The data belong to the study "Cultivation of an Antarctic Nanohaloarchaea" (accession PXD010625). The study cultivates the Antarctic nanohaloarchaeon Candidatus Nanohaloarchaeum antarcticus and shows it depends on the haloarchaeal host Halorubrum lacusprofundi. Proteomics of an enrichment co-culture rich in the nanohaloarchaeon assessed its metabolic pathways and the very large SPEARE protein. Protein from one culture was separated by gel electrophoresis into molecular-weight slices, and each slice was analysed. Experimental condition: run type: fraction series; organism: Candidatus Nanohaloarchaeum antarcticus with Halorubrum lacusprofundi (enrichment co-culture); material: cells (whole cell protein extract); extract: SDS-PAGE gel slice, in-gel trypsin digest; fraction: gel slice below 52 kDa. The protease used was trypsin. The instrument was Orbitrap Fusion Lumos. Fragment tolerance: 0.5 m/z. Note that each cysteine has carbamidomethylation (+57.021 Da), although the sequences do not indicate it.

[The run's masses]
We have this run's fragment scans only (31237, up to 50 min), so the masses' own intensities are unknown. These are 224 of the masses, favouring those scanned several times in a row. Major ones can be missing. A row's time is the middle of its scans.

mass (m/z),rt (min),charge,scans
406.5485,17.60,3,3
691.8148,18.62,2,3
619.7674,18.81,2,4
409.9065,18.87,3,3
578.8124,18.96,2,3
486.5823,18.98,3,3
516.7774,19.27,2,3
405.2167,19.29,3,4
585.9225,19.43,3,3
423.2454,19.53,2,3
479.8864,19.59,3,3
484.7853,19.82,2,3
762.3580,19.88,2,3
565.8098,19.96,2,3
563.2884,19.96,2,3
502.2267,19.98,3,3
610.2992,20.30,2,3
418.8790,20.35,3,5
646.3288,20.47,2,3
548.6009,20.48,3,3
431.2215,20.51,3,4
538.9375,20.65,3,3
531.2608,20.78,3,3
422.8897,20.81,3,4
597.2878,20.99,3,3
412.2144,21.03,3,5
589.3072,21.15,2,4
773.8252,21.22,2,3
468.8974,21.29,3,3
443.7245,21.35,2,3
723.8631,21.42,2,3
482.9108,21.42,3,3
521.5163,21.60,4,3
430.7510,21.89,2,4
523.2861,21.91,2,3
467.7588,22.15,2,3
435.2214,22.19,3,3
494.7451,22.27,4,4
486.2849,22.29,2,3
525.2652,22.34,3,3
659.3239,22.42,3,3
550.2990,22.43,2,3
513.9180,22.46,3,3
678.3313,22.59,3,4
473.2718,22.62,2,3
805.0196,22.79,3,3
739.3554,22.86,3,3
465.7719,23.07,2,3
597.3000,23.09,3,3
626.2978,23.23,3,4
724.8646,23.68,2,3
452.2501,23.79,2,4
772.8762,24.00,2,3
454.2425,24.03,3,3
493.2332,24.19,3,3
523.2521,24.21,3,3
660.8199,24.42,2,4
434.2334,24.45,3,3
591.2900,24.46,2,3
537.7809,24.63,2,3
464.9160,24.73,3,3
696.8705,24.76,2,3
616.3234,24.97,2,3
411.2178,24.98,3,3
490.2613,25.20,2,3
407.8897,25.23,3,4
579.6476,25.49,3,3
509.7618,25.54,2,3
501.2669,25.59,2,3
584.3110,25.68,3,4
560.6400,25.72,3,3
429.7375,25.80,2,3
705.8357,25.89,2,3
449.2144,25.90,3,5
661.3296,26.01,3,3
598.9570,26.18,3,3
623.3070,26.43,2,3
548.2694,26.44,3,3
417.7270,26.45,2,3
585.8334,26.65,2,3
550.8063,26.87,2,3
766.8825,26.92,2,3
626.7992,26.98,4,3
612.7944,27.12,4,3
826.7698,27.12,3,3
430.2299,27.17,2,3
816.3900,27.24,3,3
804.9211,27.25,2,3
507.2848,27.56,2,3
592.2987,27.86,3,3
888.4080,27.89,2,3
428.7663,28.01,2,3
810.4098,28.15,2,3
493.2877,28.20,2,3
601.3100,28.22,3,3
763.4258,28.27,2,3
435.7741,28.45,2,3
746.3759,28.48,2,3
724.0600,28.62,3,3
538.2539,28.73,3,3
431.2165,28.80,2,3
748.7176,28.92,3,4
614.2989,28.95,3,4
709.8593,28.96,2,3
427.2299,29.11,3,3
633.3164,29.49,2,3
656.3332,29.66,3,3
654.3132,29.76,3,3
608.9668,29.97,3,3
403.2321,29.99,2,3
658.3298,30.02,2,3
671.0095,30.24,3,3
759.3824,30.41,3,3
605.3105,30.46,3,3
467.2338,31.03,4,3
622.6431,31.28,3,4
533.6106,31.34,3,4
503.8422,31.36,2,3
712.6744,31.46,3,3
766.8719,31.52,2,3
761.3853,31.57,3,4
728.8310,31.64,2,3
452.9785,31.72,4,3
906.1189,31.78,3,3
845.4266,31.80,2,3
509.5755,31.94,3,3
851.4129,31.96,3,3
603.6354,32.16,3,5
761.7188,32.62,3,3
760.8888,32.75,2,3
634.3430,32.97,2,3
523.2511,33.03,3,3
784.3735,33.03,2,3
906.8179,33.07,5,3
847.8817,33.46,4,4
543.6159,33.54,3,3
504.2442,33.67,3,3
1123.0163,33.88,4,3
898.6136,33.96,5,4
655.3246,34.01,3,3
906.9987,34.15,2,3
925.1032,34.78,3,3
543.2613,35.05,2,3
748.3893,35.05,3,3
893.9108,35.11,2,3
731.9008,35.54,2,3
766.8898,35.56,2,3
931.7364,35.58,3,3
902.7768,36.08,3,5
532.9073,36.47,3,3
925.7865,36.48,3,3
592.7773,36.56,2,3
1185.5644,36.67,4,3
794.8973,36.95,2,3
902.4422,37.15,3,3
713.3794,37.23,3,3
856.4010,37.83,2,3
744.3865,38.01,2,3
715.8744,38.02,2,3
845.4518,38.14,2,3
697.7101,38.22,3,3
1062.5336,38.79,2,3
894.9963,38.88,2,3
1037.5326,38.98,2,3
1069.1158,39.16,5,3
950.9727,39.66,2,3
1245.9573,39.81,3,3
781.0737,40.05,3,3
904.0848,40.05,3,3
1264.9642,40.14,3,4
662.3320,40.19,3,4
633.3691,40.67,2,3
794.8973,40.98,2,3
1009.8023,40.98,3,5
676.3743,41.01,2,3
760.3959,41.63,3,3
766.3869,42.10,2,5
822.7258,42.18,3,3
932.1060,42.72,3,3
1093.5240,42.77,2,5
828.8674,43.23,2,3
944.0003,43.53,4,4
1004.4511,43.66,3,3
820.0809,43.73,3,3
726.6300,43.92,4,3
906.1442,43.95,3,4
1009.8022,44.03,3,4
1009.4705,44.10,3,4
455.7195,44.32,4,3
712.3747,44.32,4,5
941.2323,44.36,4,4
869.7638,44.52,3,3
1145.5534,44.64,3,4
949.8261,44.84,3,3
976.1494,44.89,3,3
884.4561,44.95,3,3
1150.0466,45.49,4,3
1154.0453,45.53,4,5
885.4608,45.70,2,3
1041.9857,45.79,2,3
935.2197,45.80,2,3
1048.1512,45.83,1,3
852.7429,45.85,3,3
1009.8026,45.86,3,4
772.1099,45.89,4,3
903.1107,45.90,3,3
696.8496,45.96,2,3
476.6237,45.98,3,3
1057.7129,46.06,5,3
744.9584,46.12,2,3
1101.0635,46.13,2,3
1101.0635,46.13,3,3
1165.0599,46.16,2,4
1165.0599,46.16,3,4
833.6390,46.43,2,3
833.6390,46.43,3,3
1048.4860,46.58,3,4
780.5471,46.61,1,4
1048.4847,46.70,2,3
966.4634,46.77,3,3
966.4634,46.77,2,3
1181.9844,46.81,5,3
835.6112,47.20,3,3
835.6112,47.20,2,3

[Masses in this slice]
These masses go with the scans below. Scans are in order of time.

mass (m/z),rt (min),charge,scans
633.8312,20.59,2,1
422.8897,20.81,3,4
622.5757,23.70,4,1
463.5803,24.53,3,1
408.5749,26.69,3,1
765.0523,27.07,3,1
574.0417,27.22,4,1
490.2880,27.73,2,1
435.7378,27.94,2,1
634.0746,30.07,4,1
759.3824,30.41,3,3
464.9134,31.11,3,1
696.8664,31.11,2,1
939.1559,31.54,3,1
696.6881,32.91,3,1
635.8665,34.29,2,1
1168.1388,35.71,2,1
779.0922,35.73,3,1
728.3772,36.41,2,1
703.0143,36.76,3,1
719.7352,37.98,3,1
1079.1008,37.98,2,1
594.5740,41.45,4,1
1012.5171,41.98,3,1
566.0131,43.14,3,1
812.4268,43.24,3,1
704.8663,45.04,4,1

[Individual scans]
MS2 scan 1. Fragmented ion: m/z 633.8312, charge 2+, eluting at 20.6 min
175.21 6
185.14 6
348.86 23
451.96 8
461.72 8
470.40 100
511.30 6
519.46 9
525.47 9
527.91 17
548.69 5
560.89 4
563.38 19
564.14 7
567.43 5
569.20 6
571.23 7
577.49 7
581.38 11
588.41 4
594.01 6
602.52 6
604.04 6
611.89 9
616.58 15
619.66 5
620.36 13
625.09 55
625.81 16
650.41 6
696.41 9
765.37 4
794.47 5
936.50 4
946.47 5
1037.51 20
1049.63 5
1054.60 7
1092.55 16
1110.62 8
Candidate peptides:
* IVDGADEVHRR: 70%
* LVDGADEVHRR: 25%
Mass alone cannot separate the I and L versions.
Explained peaks under the best match:
175.21 6 y1
185.14 6 a2
348.86 23 y5^2
451.96 8 none
461.72 8 none
470.40 100 y8^2
511.30 6 none
519.46 9 none
525.47 9 none
527.91 17 y9^2
548.69 5 none
560.89 4 none
563.38 19 none
564.14 7 none
567.43 5 y4
569.20 6 none
571.23 7 b6
577.49 7 y10^2
581.38 11 none
588.41 4 none
594.01 6 none
602.52 6 none
604.04 6 none
611.89 9 none
616.58 15 none
619.66 5 none
620.36 13 none
625.09 55 p-H2O^2
625.81 16 p-NH3^2
650.41 6 none
696.41 9 y5
765.37 4 none
794.47 5 y6-NH3
936.50 4 b9
946.47 5 none
1037.51 20 y9-NH3
1049.63 5 none
1054.60 7 y9
1092.55 16 b10
1110.62 8 none

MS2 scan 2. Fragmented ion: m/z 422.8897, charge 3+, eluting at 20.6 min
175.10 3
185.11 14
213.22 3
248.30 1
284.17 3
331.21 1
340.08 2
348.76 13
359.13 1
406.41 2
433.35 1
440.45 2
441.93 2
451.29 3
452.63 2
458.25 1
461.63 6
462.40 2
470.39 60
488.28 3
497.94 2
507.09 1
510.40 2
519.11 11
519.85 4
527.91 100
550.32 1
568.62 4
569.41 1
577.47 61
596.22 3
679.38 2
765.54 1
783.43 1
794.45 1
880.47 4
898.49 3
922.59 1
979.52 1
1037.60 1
Candidate peptides:
* IVDGADEVHRR: 70%
* LVDGADEVHRR: 25%
Mass alone cannot separate the I and L versions.
Explained peaks under the best match:
175.10 3 y1
185.11 14 a2
213.22 3 b2
248.30 1 none
284.17 3 y4^2
331.21 1 none
340.08 2 none
348.76 13 y5^2
359.13 1 none
406.41 2 none
433.35 1 none
440.45 2 none
441.93 2 y7^2
451.29 3 y3-NH3
452.63 2 none
458.25 1 none
461.63 6 none
462.40 2 none
470.39 60 y8^2
488.28 3 none
497.94 2 none
507.09 1 none
510.40 2 none
519.11 11 y9-H2O^2 or y9-NH3^2
519.85 4 none
527.91 100 y9^2
550.32 1 none
568.62 4 none
569.41 1 none
577.47 61 y10^2
596.22 3 none
679.38 2 y5-NH3
765.54 1 none
783.43 1 none
794.45 1 none
880.47 4 none
898.49 3 none
922.59 1 none
979.52 1 none
1037.60 1 none

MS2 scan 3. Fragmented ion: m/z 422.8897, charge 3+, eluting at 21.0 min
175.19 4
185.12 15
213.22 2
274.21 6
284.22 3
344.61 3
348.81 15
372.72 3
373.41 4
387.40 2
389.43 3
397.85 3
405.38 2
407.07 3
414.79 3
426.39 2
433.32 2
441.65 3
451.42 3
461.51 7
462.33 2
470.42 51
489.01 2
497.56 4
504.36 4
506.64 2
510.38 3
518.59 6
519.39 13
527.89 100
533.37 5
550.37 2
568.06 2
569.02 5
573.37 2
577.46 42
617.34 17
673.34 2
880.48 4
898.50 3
Candidate peptides:
* IVDGADEVHRR: 70%
* LVDGADEVHRR: 25%
Mass alone cannot separate the I and L versions.
Explained peaks under the best match:
175.19 4 y1
185.12 15 a2
213.22 2 b2
274.21 6 none
284.22 3 none
344.61 3 none
348.81 15 y5^2
372.72 3 none
373.41 4 none
387.40 2 none
389.43 3 none
397.85 3 none
405.38 2 none
407.07 3 none
414.79 3 none
426.39 2 none
433.32 2 none
441.65 3 y7^2
451.42 3 none
461.51 7 none
462.33 2 none
470.42 51 y8^2
489.01 2 none
497.56 4 none
504.36 4 none
506.64 2 none
510.38 3 none
518.59 6 none
519.39 13 none
527.89 100 y9^2
533.37 5 none
550.37 2 y4-NH3
568.06 2 none
569.02 5 none
573.37 2 none
577.46 42 y10^2
617.34 17 none
673.34 2 none
880.48 4 none
898.50 3 none

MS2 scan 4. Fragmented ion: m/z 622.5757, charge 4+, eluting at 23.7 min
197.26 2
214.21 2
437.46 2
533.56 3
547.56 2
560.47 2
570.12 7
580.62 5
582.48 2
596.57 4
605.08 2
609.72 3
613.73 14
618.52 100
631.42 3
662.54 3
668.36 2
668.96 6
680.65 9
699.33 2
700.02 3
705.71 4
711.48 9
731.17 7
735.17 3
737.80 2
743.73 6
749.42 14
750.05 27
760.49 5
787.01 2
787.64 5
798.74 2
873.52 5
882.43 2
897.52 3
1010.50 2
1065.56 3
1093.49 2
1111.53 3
Candidate peptides:
* IQLQDAGRLAVHHQGSASAPSTSR: 70%
Explained peaks:
197.26 2 none
214.21 2 a2
437.46 2 none
533.56 3 none
547.56 2 y5
560.47 2 none
570.12 7 none
580.62 5 none
582.48 2 none
596.57 4 none
605.08 2 none
609.72 3 none
613.73 14 none
618.52 100 y6
631.42 3 none
662.54 3 none
668.36 2 none
668.96 6 none
680.65 9 none
699.33 2 none
700.02 3 none
705.71 4 none
711.48 9 y14^2 or b13-H2O^2
731.17 7 none
735.17 3 none
737.80 2 none
743.73 6 none
749.42 14 y22^3
750.05 27 none
760.49 5 none
787.01 2 none
787.64 5 none
798.74 2 none
873.52 5 none
882.43 2 none
897.52 3 none
1010.50 2 none
1065.56 3 none
1093.49 2 none
1111.53 3 none

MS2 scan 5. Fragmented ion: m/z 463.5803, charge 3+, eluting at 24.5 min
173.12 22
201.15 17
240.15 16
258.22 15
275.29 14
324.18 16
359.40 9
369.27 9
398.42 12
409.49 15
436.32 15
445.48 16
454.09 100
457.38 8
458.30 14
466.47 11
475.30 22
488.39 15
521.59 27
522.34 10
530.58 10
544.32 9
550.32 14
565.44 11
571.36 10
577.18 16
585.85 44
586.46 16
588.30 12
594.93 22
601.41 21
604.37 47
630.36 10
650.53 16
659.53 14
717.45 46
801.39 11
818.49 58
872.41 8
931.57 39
Candidate peptides:
* AEEQLTIEAEKK: 99%
Explained peaks:
173.12 22 a2
201.15 17 b2
240.15 16 y6^3
258.22 15 y2-NH3
275.29 14 y2
324.18 16 none
359.40 9 y6^2
369.27 9 none
398.42 12 none
409.49 15 none
436.32 15 none
445.48 16 none
454.09 100 none
457.38 8 none
458.30 14 none
466.47 11 y8^2
475.30 22 y4
488.39 15 none
521.59 27 none
522.34 10 none
530.58 10 y9^2
544.32 9 none
550.32 14 none
565.44 11 none
571.36 10 b5
577.18 16 none
585.85 44 y10-H2O^2
586.46 16 none
588.30 12 none
594.93 22 y10^2
601.41 21 none
604.37 47 y5
630.36 10 none
650.53 16 y11-H2O^2
659.53 14 y11^2
717.45 46 y6
801.39 11 none
818.49 58 y7
872.41 8 none
931.57 39 y8

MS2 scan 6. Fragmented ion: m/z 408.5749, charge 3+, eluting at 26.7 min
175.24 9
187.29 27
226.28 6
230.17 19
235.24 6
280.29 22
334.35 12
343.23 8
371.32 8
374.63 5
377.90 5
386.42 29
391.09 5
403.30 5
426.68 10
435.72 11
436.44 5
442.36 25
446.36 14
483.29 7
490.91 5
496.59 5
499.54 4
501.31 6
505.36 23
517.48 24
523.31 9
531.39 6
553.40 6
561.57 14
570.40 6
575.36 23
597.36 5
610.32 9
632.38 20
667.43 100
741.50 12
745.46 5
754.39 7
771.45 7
Candidate peptides:
* TIDNIPKPGIR: 99%
Explained peaks:
175.24 9 y1
187.29 27 a2
226.28 6 none
230.17 19 none
235.24 6 none
280.29 22 none
334.35 12 y6^2
343.23 8 none
371.32 8 none
374.63 5 none
377.90 5 none
386.42 29 none
391.09 5 y7^2
403.30 5 none
426.68 10 none
435.72 11 none
436.44 5 none
442.36 25 y4
446.36 14 none
483.29 7 none
490.91 5 none
496.59 5 none
499.54 4 none
501.31 6 none
505.36 23 y9^2
517.48 24 none
523.31 9 none
531.39 6 none
553.40 6 none
561.57 14 none
570.40 6 y5
575.36 23 none
597.36 5 none
610.32 9 none
632.38 20 none
667.43 100 y6
741.50 12 none
745.46 5 none
754.39 7 none
771.45 7 none

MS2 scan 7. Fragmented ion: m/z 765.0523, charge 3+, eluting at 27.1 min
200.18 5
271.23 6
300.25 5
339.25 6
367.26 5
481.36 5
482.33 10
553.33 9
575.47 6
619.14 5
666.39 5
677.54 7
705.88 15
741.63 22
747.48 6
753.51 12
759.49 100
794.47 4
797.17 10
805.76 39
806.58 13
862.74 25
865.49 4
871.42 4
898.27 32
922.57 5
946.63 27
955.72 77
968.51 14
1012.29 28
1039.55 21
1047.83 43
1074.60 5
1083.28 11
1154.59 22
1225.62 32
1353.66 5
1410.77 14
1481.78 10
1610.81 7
Candidate peptides:
* QAAIDAIEAGKADAYTENKGTR: 99%
Explained peaks:
200.18 5 b2
271.23 6 b3
300.25 5 none
339.25 6 none
367.26 5 b4-NH3
481.36 5 b5-H2O
482.33 10 b5-NH3
553.33 9 b6-NH3
575.47 6 none
619.14 5 none
666.39 5 b7-NH3
677.54 7 y12^2
705.88 15 y13^2
741.63 22 y14^2
747.48 6 none
753.51 12 none
759.49 100 p-H2O^3
794.47 4 b8-H2O
797.17 10 y15-H2O^2
805.76 39 y15^2
806.58 13 none
862.74 25 y16^2
865.49 4 b9-H2O
871.42 4 none
898.27 32 y17^2
922.57 5 b10-H2O
946.63 27 y18-H2O^2
955.72 77 y18^2
968.51 14 y8
1012.29 28 y19^2
1039.55 21 y9
1047.83 43 y20^2
1074.60 5 none
1083.28 11 y21^2
1154.59 22 y10
1225.62 32 y11
1353.66 5 y12
1410.77 14 y13
1481.78 10 y14
1610.81 7 y15

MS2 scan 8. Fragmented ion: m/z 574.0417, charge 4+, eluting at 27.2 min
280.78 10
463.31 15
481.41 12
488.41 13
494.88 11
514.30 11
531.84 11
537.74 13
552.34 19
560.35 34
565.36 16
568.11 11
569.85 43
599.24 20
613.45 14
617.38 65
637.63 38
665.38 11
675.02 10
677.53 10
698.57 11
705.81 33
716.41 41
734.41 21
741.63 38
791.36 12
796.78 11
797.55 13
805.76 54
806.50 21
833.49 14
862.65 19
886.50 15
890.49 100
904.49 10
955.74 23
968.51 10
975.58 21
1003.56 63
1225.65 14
Same neutral mass as scan 7, at another charge and at about the same time. Recurring here: scan 7's y8, y11, y12^2, y13^2, y14^2, y16^2 and y18^2.
Candidate peptides:
* QAAIDAIEAGKADAYTENKGTR: 99%
Explained peaks:
280.78 10 none
463.31 15 none
481.41 12 b5-H2O
488.41 13 none
494.88 11 y14^3
514.30 11 none
531.84 11 none
537.74 13 y15^3
552.34 19 b6-H2O
560.35 34 none
565.36 16 none
568.11 11 none
569.85 43 p-H2O^4
599.24 20 y17^3
613.45 14 y11^2
617.38 65 none
637.63 38 y18^3
665.38 11 b7-H2O
675.02 10 none
677.53 10 y12^2
698.57 11 none
705.81 33 y13^2
716.41 41 none
734.41 21 none
741.63 38 y14^2
791.36 12 none
796.78 11 none
797.55 13 none
805.76 54 y15^2 or y7
806.50 21 none
833.49 14 none
862.65 19 y16^2
886.50 15 none
890.49 100 none
904.49 10 none
955.74 23 y18^2
968.51 10 y8
975.58 21 none
1003.56 63 none
1225.65 14 y11

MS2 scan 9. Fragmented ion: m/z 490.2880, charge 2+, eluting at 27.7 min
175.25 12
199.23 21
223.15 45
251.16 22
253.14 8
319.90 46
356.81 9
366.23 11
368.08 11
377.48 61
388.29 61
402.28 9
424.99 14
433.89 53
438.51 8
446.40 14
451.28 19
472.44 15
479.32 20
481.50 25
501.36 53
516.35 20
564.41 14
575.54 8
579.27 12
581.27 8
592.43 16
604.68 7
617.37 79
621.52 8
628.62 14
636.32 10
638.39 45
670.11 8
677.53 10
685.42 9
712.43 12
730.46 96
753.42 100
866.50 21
Candidate peptides:
* LLDHLGVGR: 99%
Explained peaks:
175.25 12 y1
199.23 21 a2
223.15 45 none
251.16 22 y5^2
253.14 8 none
319.90 46 y6^2
356.81 9 none
366.23 11 none
368.08 11 none
377.48 61 y7^2
388.29 61 y4
402.28 9 none
424.99 14 none
433.89 53 y8^2
438.51 8 none
446.40 14 none
451.28 19 a4
472.44 15 none
479.32 20 b4
481.50 25 p-H2O^2
501.36 53 y5
516.35 20 none
564.41 14 a5
575.54 8 none
579.27 12 none
581.27 8 none
592.43 16 b5
604.68 7 none
617.37 79 none
621.52 8 none
628.62 14 none
636.32 10 none
638.39 45 y6
670.11 8 none
677.53 10 none
685.42 9 none
712.43 12 none
730.46 96 b7-H2O
753.42 100 y7
866.50 21 y8

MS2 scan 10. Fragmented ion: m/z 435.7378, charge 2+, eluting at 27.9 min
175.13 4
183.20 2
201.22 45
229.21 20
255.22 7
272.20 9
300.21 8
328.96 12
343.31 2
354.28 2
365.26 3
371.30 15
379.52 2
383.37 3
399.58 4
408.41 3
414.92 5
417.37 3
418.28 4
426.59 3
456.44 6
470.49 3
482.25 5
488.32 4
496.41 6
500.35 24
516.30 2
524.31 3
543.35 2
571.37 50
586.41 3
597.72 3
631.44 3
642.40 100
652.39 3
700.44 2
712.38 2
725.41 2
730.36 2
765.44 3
Candidate peptides:
* DLAADLPR: 99%
Explained peaks:
175.13 4 y1
183.20 2 none
201.22 45 a2
229.21 20 b2
255.22 7 y2-NH3
272.20 9 y2 or a3
300.21 8 b3
328.96 12 none
343.31 2 none
354.28 2 none
365.26 3 none
371.30 15 b4
379.52 2 none
383.37 3 none
399.58 4 none
408.41 3 none
414.92 5 none
417.37 3 none
418.28 4 none
426.59 3 none
456.44 6 none
470.49 3 none
482.25 5 y4-H2O
488.32 4 none
496.41 6 none
500.35 24 y4
516.30 2 none
524.31 3 none
543.35 2 none
571.37 50 y5
586.41 3 none
597.72 3 none
631.44 3 none
642.40 100 y6
652.39 3 none
700.44 2 none
712.38 2 none
725.41 2 none
730.36 2 none
765.44 3 none

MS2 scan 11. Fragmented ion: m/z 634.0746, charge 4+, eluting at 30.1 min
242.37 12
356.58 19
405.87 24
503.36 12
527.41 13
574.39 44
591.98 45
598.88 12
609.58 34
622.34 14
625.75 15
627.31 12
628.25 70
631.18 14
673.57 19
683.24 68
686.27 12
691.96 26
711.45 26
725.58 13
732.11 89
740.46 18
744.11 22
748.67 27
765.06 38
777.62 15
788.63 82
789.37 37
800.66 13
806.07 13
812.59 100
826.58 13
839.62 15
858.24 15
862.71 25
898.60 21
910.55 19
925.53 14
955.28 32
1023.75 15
Candidate peptides:
* VAAVFHDVAKLEAEQDVHAEAGAR: 99%
Explained peaks:
242.37 12 b3
356.58 19 none
405.87 24 y8^2
503.36 12 y5
527.41 13 y10^2
574.39 44 y6
591.98 45 y11^2
598.88 12 y17^3
609.58 34 none
622.34 14 none
625.75 15 none
627.31 12 y12^2
628.25 70 none
631.18 14 none
673.57 19 none
683.24 68 none
686.27 12 none
691.96 26 y13^2
711.45 26 y7
725.58 13 none
732.11 89 y20^3 or b14-H2O^2
740.46 18 b7
744.11 22 none
748.67 27 y14^2
765.06 38 y21^3
777.62 15 none
788.63 82 y22^3
789.37 37 none
800.66 13 none
806.07 13 none
812.59 100 y15^2
826.58 13 none
839.62 15 none
858.24 15 none
862.71 25 b16^2
898.60 21 none
910.55 19 b9
925.53 14 y9
955.28 32 y18^2
1023.75 15 y19^2

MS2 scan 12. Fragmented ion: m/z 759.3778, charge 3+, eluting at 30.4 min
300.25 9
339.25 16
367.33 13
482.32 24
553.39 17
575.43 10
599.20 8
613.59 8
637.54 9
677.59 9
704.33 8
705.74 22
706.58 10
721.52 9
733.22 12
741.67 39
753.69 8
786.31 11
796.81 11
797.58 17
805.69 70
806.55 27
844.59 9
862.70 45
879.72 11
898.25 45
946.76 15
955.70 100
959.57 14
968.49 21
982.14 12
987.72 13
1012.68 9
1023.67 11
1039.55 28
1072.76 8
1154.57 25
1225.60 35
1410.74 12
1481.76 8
Relative to scan 7, the neutral mass is about 17.02 Da lighter. The peaks in common include that scan's y12^2, y13, y13^2, y14, y14^2, y16^2, y17^2 and y18^2.
Candidate peptides:
* (pyro)-QAAIDAIEAGKADAYTENKGTR: 99%
Explained peaks:
300.25 9 none
339.25 16 a4
367.33 13 b4
482.32 24 b5
553.39 17 b6
575.43 10 y5
599.20 8 y17^3
613.59 8 y11^2
637.54 9 y18^3
677.59 9 y12^2
704.33 8 y6
705.74 22 y13^2
706.58 10 none
721.52 9 none
733.22 12 none
741.67 39 y14^2
753.69 8 p-H2O^3
786.31 11 none
796.81 11 none
797.58 17 none
805.69 70 y15^2 or y7
806.55 27 none
844.59 9 none
862.70 45 y16^2
879.72 11 none
898.25 45 y17^2
946.76 15 none
955.70 100 y18^2
959.57 14 none
968.49 21 y8
982.14 12 none
987.72 13 none
1012.68 9 none
1023.67 11 none
1039.55 28 y9
1072.76 8 none
1154.57 25 y10
1225.60 35 y11
1410.74 12 y13
1481.76 8 y14

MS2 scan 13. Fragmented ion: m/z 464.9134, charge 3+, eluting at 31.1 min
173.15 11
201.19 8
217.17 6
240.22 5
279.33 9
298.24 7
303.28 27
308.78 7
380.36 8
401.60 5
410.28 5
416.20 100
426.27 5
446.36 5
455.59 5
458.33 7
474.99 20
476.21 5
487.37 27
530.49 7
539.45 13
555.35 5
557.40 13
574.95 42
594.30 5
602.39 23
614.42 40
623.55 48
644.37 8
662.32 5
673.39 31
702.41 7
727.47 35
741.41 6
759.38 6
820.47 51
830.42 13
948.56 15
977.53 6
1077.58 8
Candidate peptides:
* FPAEKFADAIGAR: 99%
Explained peaks:
173.15 11 none
201.19 8 none
217.17 6 a2
240.22 5 none
279.33 9 none
298.24 7 b3-H2O
303.28 27 y3
308.78 7 none
380.36 8 none
401.60 5 none
410.28 5 none
416.20 100 y4
426.27 5 none
446.36 5 none
455.59 5 none
458.33 7 none
474.99 20 y9^2
476.21 5 none
487.37 27 y5
530.49 7 y10-H2O^2
539.45 13 y10^2
555.35 5 b5-H2O
557.40 13 none
574.95 42 y11^2
594.30 5 none
602.39 23 y6
614.42 40 y12-H2O^2
623.55 48 y12^2
644.37 8 none
662.32 5 none
673.39 31 y7
702.41 7 b6-H2O
727.47 35 none
741.41 6 none
759.38 6 none
820.47 51 y8
830.42 13 none
948.56 15 y9
977.53 6 b9
1077.58 8 y10

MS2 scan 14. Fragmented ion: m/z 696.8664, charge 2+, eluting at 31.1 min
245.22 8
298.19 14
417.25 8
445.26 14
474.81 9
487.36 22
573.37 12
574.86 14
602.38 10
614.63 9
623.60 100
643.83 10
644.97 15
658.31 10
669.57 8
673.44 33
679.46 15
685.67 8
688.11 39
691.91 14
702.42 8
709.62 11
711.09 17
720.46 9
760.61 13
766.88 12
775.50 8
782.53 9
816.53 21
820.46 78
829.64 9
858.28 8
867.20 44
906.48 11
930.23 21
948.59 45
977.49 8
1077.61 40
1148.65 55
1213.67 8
The same neutral mass as scan 13, in a different charge state and at about the same time. Shared peaks include that scan's y5, y6, y7, y8, y9, y9^2, y10 and y12^2.
Candidate peptides:
* FPAEKFADAIGAR: 99%
Explained peaks:
245.22 8 b2
298.19 14 b3-H2O
417.25 8 a4
445.26 14 b4
474.81 9 y9^2
487.36 22 y5
573.37 12 b5
574.86 14 none
602.38 10 y6
614.63 9 none
623.60 100 y12^2
643.83 10 none
644.97 15 none
658.31 10 none
669.57 8 none
673.44 33 y7
679.46 15 none
685.67 8 none
688.11 39 p-H2O^2
691.91 14 none
702.42 8 b6-H2O
709.62 11 none
711.09 17 none
720.46 9 b6
760.61 13 none
766.88 12 none
775.50 8 none
782.53 9 none
816.53 21 none
820.46 78 y8
829.64 9 none
858.28 8 none
867.20 44 none
906.48 11 b8
930.23 21 none
948.59 45 y9
977.49 8 b9
1077.61 40 y10
1148.65 55 y11
1213.67 8 none

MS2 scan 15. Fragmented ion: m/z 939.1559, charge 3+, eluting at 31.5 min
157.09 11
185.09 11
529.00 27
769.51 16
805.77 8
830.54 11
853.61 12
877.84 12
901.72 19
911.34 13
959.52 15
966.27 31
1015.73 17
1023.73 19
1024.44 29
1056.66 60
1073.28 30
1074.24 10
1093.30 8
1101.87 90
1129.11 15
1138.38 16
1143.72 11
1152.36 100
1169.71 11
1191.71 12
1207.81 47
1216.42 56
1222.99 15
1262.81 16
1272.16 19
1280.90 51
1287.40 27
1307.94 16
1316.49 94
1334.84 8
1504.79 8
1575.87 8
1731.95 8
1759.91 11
Candidate peptides:
* AIAEQTGVDEYRAELLPEEKVEAVR: 99%
Explained peaks:
157.09 11 a2 or y1-H2O
185.09 11 b2
529.00 27 y9^2
769.51 16 none
805.77 8 none
830.54 11 y7
853.61 12 none
877.84 12 y23^3
901.72 19 y15^2
911.34 13 none
959.52 15 y8
966.27 31 y16^2
1015.73 17 none
1023.73 19 y17^2
1024.44 29 none
1056.66 60 y9
1073.28 30 y18^2
1074.24 10 none
1093.30 8 none
1101.87 90 y19^2
1129.11 15 none
1138.38 16 none
1143.72 11 none
1152.36 100 y20^2
1169.71 11 y10
1191.71 12 none
1207.81 47 none
1216.42 56 y21^2
1222.99 15 none
1262.81 16 b23-H2O^2
1272.16 19 none
1280.90 51 y22^2
1287.40 27 none
1307.94 16 none
1316.49 94 y23^2
1334.84 8 none
1504.79 8 none
1575.87 8 none
1731.95 8 none
1759.91 11 b16

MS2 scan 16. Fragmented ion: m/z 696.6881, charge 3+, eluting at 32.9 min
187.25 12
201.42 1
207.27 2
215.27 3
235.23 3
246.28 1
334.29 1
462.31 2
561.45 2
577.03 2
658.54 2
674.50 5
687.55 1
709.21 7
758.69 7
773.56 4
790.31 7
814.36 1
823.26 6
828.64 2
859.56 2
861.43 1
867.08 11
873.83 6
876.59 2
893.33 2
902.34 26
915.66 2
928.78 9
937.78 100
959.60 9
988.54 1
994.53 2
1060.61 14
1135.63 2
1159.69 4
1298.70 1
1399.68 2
Candidate peptides:
* TIAGTEVTYFEGGNVAFRR: 99%
Explained peaks:
187.25 12 a2
201.42 1 none
207.27 2 none
215.27 3 b2
235.23 3 none
246.28 1 none
334.29 1 none
462.31 2 none
561.45 2 none
577.03 2 none
658.54 2 y11^2
674.50 5 none
687.55 1 none
709.21 7 y12^2
758.69 7 y13^2
773.56 4 b8
790.31 7 none
814.36 1 none
823.26 6 y14^2
828.64 2 none
859.56 2 none
861.43 1 none
867.08 11 none
873.83 6 y15^2
876.59 2 none
893.33 2 none
902.34 26 y16^2
915.66 2 none
928.78 9 y17-H2O^2 or y17-NH3^2
937.78 100 y17^2
959.60 9 none
988.54 1 none
994.53 2 none
1060.61 14 none
1135.63 2 none
1159.69 4 none
1298.70 1 none
1399.68 2 none

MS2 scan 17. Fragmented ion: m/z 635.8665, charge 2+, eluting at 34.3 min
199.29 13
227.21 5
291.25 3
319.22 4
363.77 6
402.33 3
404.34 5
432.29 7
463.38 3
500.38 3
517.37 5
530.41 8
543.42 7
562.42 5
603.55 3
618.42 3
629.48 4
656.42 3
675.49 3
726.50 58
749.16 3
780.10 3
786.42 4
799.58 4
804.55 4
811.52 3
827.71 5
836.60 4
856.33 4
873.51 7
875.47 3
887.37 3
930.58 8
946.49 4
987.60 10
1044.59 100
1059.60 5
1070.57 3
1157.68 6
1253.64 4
Candidate peptides:
* IIGGGFPVGAIGGR: 99%
Explained peaks:
199.29 13 a2
227.21 5 b2
291.25 3 none
319.22 4 none
363.77 6 y8^2
402.33 3 y4
404.34 5 none
432.29 7 none
463.38 3 none
500.38 3 none
517.37 5 a6
530.41 8 y6
543.42 7 none
562.42 5 none
603.55 3 none
618.42 3 none
629.48 4 y7
656.42 3 none
675.49 3 none
726.50 58 y8
749.16 3 none
780.10 3 none
786.42 4 none
799.58 4 none
804.55 4 none
811.52 3 none
827.71 5 none
836.60 4 none
856.33 4 none
873.51 7 y9
875.47 3 none
887.37 3 none
930.58 8 y10
946.49 4 none
987.60 10 y11
1044.59 100 y12
1059.60 5 none
1070.57 3 none
1157.68 6 y13
1253.64 4 none

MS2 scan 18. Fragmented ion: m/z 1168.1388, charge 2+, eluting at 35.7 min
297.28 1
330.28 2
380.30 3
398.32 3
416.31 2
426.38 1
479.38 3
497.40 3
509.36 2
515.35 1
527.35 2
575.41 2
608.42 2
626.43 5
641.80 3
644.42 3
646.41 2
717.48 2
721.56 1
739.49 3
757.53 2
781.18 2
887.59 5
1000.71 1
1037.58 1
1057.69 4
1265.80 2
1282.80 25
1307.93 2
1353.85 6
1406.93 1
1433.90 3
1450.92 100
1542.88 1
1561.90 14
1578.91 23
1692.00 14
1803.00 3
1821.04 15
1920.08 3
Candidate peptides:
* AGSVTVEIQPAPQGLGLAAAETVR: 99%
Explained peaks:
297.28 1 b4-H2O
330.28 2 none
380.30 3 none
398.32 3 b5-H2O
416.31 2 b5
426.38 1 none
479.38 3 none
497.40 3 b6-H2O
509.36 2 none
515.35 1 b6
527.35 2 none
575.41 2 y5
608.42 2 none
626.43 5 b7-H2O
641.80 3 y13^2
644.42 3 b7
646.41 2 y6
717.48 2 y7
721.56 1 none
739.49 3 b8-H2O
757.53 2 b8
781.18 2 y16-H2O^2
887.59 5 y9
1000.71 1 y10
1037.58 1 none
1057.69 4 y11
1265.80 2 y13-NH3
1282.80 25 y13
1307.93 2 none
1353.85 6 y14
1406.93 1 none
1433.90 3 y15-NH3
1450.92 100 y15
1542.88 1 none
1561.90 14 y16-NH3
1578.91 23 y16
1692.00 14 y17
1803.00 3 y18-H2O
1821.04 15 y18
1920.08 3 y19

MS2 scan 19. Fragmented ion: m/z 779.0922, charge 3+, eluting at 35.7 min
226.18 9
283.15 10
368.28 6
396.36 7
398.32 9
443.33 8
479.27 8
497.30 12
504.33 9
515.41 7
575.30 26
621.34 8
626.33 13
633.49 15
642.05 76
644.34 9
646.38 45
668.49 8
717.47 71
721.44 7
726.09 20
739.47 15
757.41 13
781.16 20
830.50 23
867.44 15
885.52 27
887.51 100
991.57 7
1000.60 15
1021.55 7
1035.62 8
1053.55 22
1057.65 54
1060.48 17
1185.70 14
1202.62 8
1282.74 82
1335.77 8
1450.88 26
The same neutral mass as scan 18, in a different charge state and at about the same time. The peaks in common include scan 18's y6, y7, y9, y10, y11, y13, y13^2 and y15.
Candidate peptides:
* AGSVTVEIQPAPQGLGLAAAETVR: 99%
Explained peaks:
226.18 9 none
283.15 10 none
368.28 6 none
396.36 7 none
398.32 9 b5-H2O
443.33 8 b9^2
479.27 8 none
497.30 12 b6-H2O
504.33 9 y4
515.41 7 b6
575.30 26 y5
621.34 8 none
626.33 13 b7-H2O
633.49 15 none
642.05 76 y13^2
644.34 9 b7
646.38 45 y6
668.49 8 none
717.47 71 y7
721.44 7 none
726.09 20 y15^2
739.47 15 b8-H2O
757.41 13 b8
781.16 20 y16-H2O^2
830.50 23 y8
867.44 15 b9-H2O
885.52 27 b9
887.51 100 y9
991.57 7 none
1000.60 15 y10
1021.55 7 none
1035.62 8 b11-H2O
1053.55 22 b11
1057.65 54 y11
1060.48 17 y21^2
1185.70 14 y12
1202.62 8 none
1282.74 82 y13
1335.77 8 b14
1450.88 26 y15

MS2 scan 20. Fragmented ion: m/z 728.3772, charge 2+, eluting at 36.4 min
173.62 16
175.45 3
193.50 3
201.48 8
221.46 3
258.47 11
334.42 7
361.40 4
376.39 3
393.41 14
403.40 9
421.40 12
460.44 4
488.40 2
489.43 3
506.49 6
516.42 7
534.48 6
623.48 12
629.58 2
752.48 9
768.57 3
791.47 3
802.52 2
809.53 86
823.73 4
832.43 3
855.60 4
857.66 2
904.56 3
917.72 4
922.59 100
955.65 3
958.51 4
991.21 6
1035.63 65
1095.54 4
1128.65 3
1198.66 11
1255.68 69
Candidate peptides:
* SIGYIIGEYVGER: 99%
Explained peaks:
173.62 16 none
175.45 3 y1
193.50 3 none
201.48 8 b2
221.46 3 none
258.47 11 b3
334.42 7 none
361.40 4 y3
376.39 3 none
393.41 14 a4
403.40 9 b4-H2O
421.40 12 b4
460.44 4 y4
488.40 2 none
489.43 3 none
506.49 6 a5
516.42 7 b5-H2O
534.48 6 b5
623.48 12 y5
629.58 2 b6-H2O
752.48 9 y6
768.57 3 none
791.47 3 y7-H2O
802.52 2 none
809.53 86 y7
823.73 4 none
832.43 3 none
855.60 4 none
857.66 2 none
904.56 3 y8-H2O
917.72 4 none
922.59 100 y8
955.65 3 none
958.51 4 none
991.21 6 none
1035.63 65 y9
1095.54 4 b10
1128.65 3 none
1198.66 11 y10
1255.68 69 y11

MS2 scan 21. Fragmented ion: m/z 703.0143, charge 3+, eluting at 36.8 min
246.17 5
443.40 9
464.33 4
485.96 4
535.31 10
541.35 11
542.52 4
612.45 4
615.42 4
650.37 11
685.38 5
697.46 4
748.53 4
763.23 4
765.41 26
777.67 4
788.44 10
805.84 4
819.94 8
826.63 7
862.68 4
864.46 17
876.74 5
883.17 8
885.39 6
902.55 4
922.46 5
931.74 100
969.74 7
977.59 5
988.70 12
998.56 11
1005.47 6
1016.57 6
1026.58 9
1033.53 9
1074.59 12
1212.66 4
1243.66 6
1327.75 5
Candidate peptides:
* MNPLERYEPLVDDAAAFR: 99%
Explained peaks:
246.17 5 b2
443.40 9 none
464.33 4 y4
485.96 4 none
535.31 10 y5
541.35 11 none
542.52 4 none
612.45 4 none
615.42 4 none
650.37 11 y6
685.38 5 none
697.46 4 none
748.53 4 none
763.23 4 none
765.41 26 y7
777.67 4 none
788.44 10 none
805.84 4 none
819.94 8 none
826.63 7 y14^2
862.68 4 none
864.46 17 y8
876.74 5 none
883.17 8 y15^2
885.39 6 none
902.55 4 none
922.46 5 none
931.74 100 y16^2
969.74 7 none
977.59 5 y9
988.70 12 y17^2
998.56 11 none
1005.47 6 none
1016.57 6 b8-NH3
1026.58 9 none
1033.53 9 b8
1074.59 12 y10
1212.66 4 none
1243.66 6 b10
1327.75 5 none

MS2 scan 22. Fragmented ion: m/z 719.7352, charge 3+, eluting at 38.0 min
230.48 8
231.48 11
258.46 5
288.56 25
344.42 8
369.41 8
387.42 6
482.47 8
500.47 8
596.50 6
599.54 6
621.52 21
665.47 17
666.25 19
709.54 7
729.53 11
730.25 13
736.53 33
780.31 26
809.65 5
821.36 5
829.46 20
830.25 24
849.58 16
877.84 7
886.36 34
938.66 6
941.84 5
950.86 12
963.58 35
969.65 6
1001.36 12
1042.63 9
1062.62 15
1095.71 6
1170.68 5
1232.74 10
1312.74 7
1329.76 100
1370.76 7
Candidate peptides:
* GVTELVTKPGLVNLDFADIR: 99%
Explained peaks:
230.48 8 none
231.48 11 none
258.46 5 b3
288.56 25 y2
344.42 8 none
369.41 8 none
387.42 6 b4
482.47 8 none
500.47 8 b5
596.50 6 none
599.54 6 b6
621.52 21 y5
665.47 17 y12^2
666.25 19 none
709.54 7 none
729.53 11 y13^2
730.25 13 none
736.53 33 y6
780.31 26 y14^2
809.65 5 none
821.36 5 none
829.46 20 y15^2
830.25 24 none
849.58 16 y7
877.84 7 none
886.36 34 y16^2
938.66 6 none
941.84 5 y17-H2O^2
950.86 12 y17^2
963.58 35 y8
969.65 6 none
1001.36 12 y18^2
1042.63 9 none
1062.62 15 y9
1095.71 6 b11
1170.68 5 none
1232.74 10 y11
1312.74 7 y12-NH3
1329.76 100 y12
1370.76 7 none

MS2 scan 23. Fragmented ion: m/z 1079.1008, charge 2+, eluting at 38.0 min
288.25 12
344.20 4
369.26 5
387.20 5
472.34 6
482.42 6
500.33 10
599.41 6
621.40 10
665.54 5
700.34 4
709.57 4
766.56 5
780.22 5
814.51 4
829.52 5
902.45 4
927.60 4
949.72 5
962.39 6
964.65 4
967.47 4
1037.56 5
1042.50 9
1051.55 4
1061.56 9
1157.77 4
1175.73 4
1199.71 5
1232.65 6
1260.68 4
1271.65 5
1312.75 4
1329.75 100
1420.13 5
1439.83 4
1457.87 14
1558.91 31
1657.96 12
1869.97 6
Same neutral mass as scan 22, at another charge and at about the same time. Recurring here: that scan's b6, y2, y5, y11, y12, y12^2, y14^2 and y15^2.
Candidate peptides:
* GVTELVTKPGLVNLDFADIR: 90%
Explained peaks:
288.25 12 y2
344.20 4 none
369.26 5 b4-H2O
387.20 5 b4
472.34 6 a5
482.42 6 b5-H2O
500.33 10 b5
599.41 6 b6
621.40 10 y5
665.54 5 y12^2
700.34 4 b7
709.57 4 none
766.56 5 none
780.22 5 y14^2
814.51 4 none
829.52 5 y15^2
902.45 4 none
927.60 4 none
949.72 5 none
962.39 6 none
964.65 4 b10-H2O
967.47 4 none
1037.56 5 none
1042.50 9 none
1051.55 4 none
1061.56 9 none
1157.77 4 y10-H2O
1175.73 4 y10
1199.71 5 none
1232.65 6 y11
1260.68 4 none
1271.65 5 none
1312.75 4 y12-NH3
1329.75 100 y12
1420.13 5 none
1439.83 4 y13-H2O
1457.87 14 y13
1558.91 31 y14
1657.96 12 y15
1869.97 6 b18

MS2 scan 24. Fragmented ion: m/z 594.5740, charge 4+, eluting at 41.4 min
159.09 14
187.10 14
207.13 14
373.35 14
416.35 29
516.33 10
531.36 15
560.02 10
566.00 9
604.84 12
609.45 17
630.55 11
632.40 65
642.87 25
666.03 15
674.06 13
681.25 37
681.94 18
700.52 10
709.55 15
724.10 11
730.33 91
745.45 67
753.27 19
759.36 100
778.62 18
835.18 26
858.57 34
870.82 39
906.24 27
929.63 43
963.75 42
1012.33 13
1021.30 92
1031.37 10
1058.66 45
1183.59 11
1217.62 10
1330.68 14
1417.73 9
Candidate peptides: unassigned

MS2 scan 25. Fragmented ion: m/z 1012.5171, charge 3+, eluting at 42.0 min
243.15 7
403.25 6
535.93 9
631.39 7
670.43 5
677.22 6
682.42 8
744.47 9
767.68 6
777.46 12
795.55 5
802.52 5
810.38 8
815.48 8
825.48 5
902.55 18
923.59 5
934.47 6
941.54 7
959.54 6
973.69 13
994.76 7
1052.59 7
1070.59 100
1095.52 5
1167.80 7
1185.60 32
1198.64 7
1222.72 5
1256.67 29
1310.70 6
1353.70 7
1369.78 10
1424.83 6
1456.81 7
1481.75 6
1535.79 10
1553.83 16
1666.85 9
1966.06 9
Candidate peptides:
* ELLEQMGALHGTSADLLADPASAILDIDR: 90%
Explained peaks:
243.15 7 b2
403.25 6 y3
535.93 9 y10^2
631.39 7 y5
670.43 5 none
677.22 6 none
682.42 8 none
744.47 9 y6
767.68 6 none
777.46 12 b15^2
795.55 5 none
802.52 5 none
810.38 8 none
815.48 8 y7
825.48 5 none
902.55 18 y8
923.59 5 none
934.47 6 none
941.54 7 none
959.54 6 none
973.69 13 y9
994.76 7 none
1052.59 7 y10-H2O
1070.59 100 y10
1095.52 5 none
1167.80 7 none
1185.60 32 y11
1198.64 7 none
1222.72 5 none
1256.67 29 y12
1310.70 6 none
1353.70 7 none
1369.78 10 y13
1424.83 6 none
1456.81 7 none
1481.75 6 none
1535.79 10 b15-H2O
1553.83 16 b15
1666.85 9 b16
1966.06 9 b19

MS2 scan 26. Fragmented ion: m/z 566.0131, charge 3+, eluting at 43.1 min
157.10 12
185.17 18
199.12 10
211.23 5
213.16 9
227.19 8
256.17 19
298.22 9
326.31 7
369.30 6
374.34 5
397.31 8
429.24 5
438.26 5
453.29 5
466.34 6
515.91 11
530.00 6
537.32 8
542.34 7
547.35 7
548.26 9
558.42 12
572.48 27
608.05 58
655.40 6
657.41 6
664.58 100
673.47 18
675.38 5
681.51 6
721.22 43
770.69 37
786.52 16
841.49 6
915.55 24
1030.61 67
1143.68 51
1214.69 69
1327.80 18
Candidate peptides:
* GVVIIALDEIDALVKK: 99%
Explained peaks:
157.10 12 b2
185.17 18 b4^2
199.12 10 none
211.23 5 none
213.16 9 none
227.19 8 none
256.17 19 b3
298.22 9 none
326.31 7 none
369.30 6 b4
374.34 5 y3
397.31 8 none
429.24 5 none
438.26 5 none
453.29 5 none
466.34 6 none
515.91 11 y9^2
530.00 6 none
537.32 8 none
542.34 7 none
547.35 7 y15^3
548.26 9 none
558.42 12 y5
572.48 27 y10^2
608.05 58 y11^2
655.40 6 none
657.41 6 none
664.58 100 y12^2
673.47 18 y6
675.38 5 none
681.51 6 none
721.22 43 y13^2
770.69 37 y14^2
786.52 16 y7
841.49 6 none
915.55 24 y8
1030.61 67 y9
1143.68 51 y10
1214.69 69 y11
1327.80 18 y12

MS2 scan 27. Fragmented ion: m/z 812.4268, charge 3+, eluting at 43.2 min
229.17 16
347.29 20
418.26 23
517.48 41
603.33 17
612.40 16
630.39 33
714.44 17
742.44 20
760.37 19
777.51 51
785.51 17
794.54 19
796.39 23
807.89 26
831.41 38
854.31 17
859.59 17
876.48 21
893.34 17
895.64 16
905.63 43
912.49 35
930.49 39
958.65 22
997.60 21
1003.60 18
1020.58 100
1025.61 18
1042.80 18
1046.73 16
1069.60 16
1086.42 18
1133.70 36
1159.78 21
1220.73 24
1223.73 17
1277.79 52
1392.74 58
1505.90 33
Candidate peptides:
* VETSNTQAVLDGSLDQFIVASLK: 99%
Explained peaks:
229.17 16 b2
347.29 20 y3
418.26 23 y4
517.48 41 y5
603.33 17 none
612.40 16 y6-H2O
630.39 33 y6
714.44 17 none
742.44 20 b7-H2O
760.37 19 b7
777.51 51 y7
785.51 17 none
794.54 19 none
796.39 23 none
807.89 26 none
831.41 38 b8
854.31 17 none
859.59 17 none
876.48 21 none
893.34 17 none
895.64 16 none
905.63 43 y8
912.49 35 b9-H2O
930.49 39 b9
958.65 22 none
997.60 21 none
1003.60 18 y9-NH3
1020.58 100 y9
1025.61 18 b10-H2O
1042.80 18 none
1046.73 16 none
1069.60 16 none
1086.42 18 none
1133.70 36 y10
1159.78 21 y22-H2O^2
1220.73 24 y11
1223.73 17 none
1277.79 52 y12
1392.74 58 y13
1505.90 33 y14

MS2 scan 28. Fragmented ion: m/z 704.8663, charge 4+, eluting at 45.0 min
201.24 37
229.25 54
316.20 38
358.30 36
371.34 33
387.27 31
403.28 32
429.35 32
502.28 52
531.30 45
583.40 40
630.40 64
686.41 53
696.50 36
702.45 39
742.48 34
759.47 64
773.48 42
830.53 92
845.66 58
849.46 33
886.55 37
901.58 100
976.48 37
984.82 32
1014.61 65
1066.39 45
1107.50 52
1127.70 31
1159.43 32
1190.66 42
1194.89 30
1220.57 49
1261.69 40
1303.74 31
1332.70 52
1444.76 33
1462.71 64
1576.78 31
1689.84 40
Candidate peptides: no reliable match

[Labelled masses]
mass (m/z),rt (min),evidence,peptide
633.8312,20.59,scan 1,IVDGADEVHRR (I or L uncertain)
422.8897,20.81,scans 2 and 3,IVDGADEVHRR (I or L uncertain)
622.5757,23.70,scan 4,IQLQDAGRLAVHHQGSASAPSTSR (uncertain)
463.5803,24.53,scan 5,AEEQLTIEAEKK
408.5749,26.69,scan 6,TIDNIPKPGIR
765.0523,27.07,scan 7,QAAIDAIEAGKADAYTENKGTR
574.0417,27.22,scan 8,QAAIDAIEAGKADAYTENKGTR
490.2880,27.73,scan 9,LLDHLGVGR
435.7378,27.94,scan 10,DLAADLPR
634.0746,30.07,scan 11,VAAVFHDVAKLEAEQDVHAEAGAR
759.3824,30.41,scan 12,(pyro)-QAAIDAIEAGKADAYTENKGTR
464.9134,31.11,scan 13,FPAEKFADAIGAR
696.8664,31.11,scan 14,FPAEKFADAIGAR
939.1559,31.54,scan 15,AIAEQTGVDEYRAELLPEEKVEAVR
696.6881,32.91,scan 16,TIAGTEVTYFEGGNVAFRR
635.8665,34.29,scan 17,IIGGGFPVGAIGGR
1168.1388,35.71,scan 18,AGSVTVEIQPAPQGLGLAAAETVR
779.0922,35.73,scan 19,AGSVTVEIQPAPQGLGLAAAETVR
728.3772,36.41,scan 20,SIGYIIGEYVGER
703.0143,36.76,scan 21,MNPLERYEPLVDDAAAFR
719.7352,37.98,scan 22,GVTELVTKPGLVNLDFADIR
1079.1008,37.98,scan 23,GVTELVTKPGLVNLDFADIR
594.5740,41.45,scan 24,unknown
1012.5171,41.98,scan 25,ELLEQMGALHGTSADLLADPASAILDIDR
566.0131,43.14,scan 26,GVVIIALDEIDALVKK
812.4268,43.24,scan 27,VETSNTQAVLDGSLDQFIVASLK
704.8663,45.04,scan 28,unknown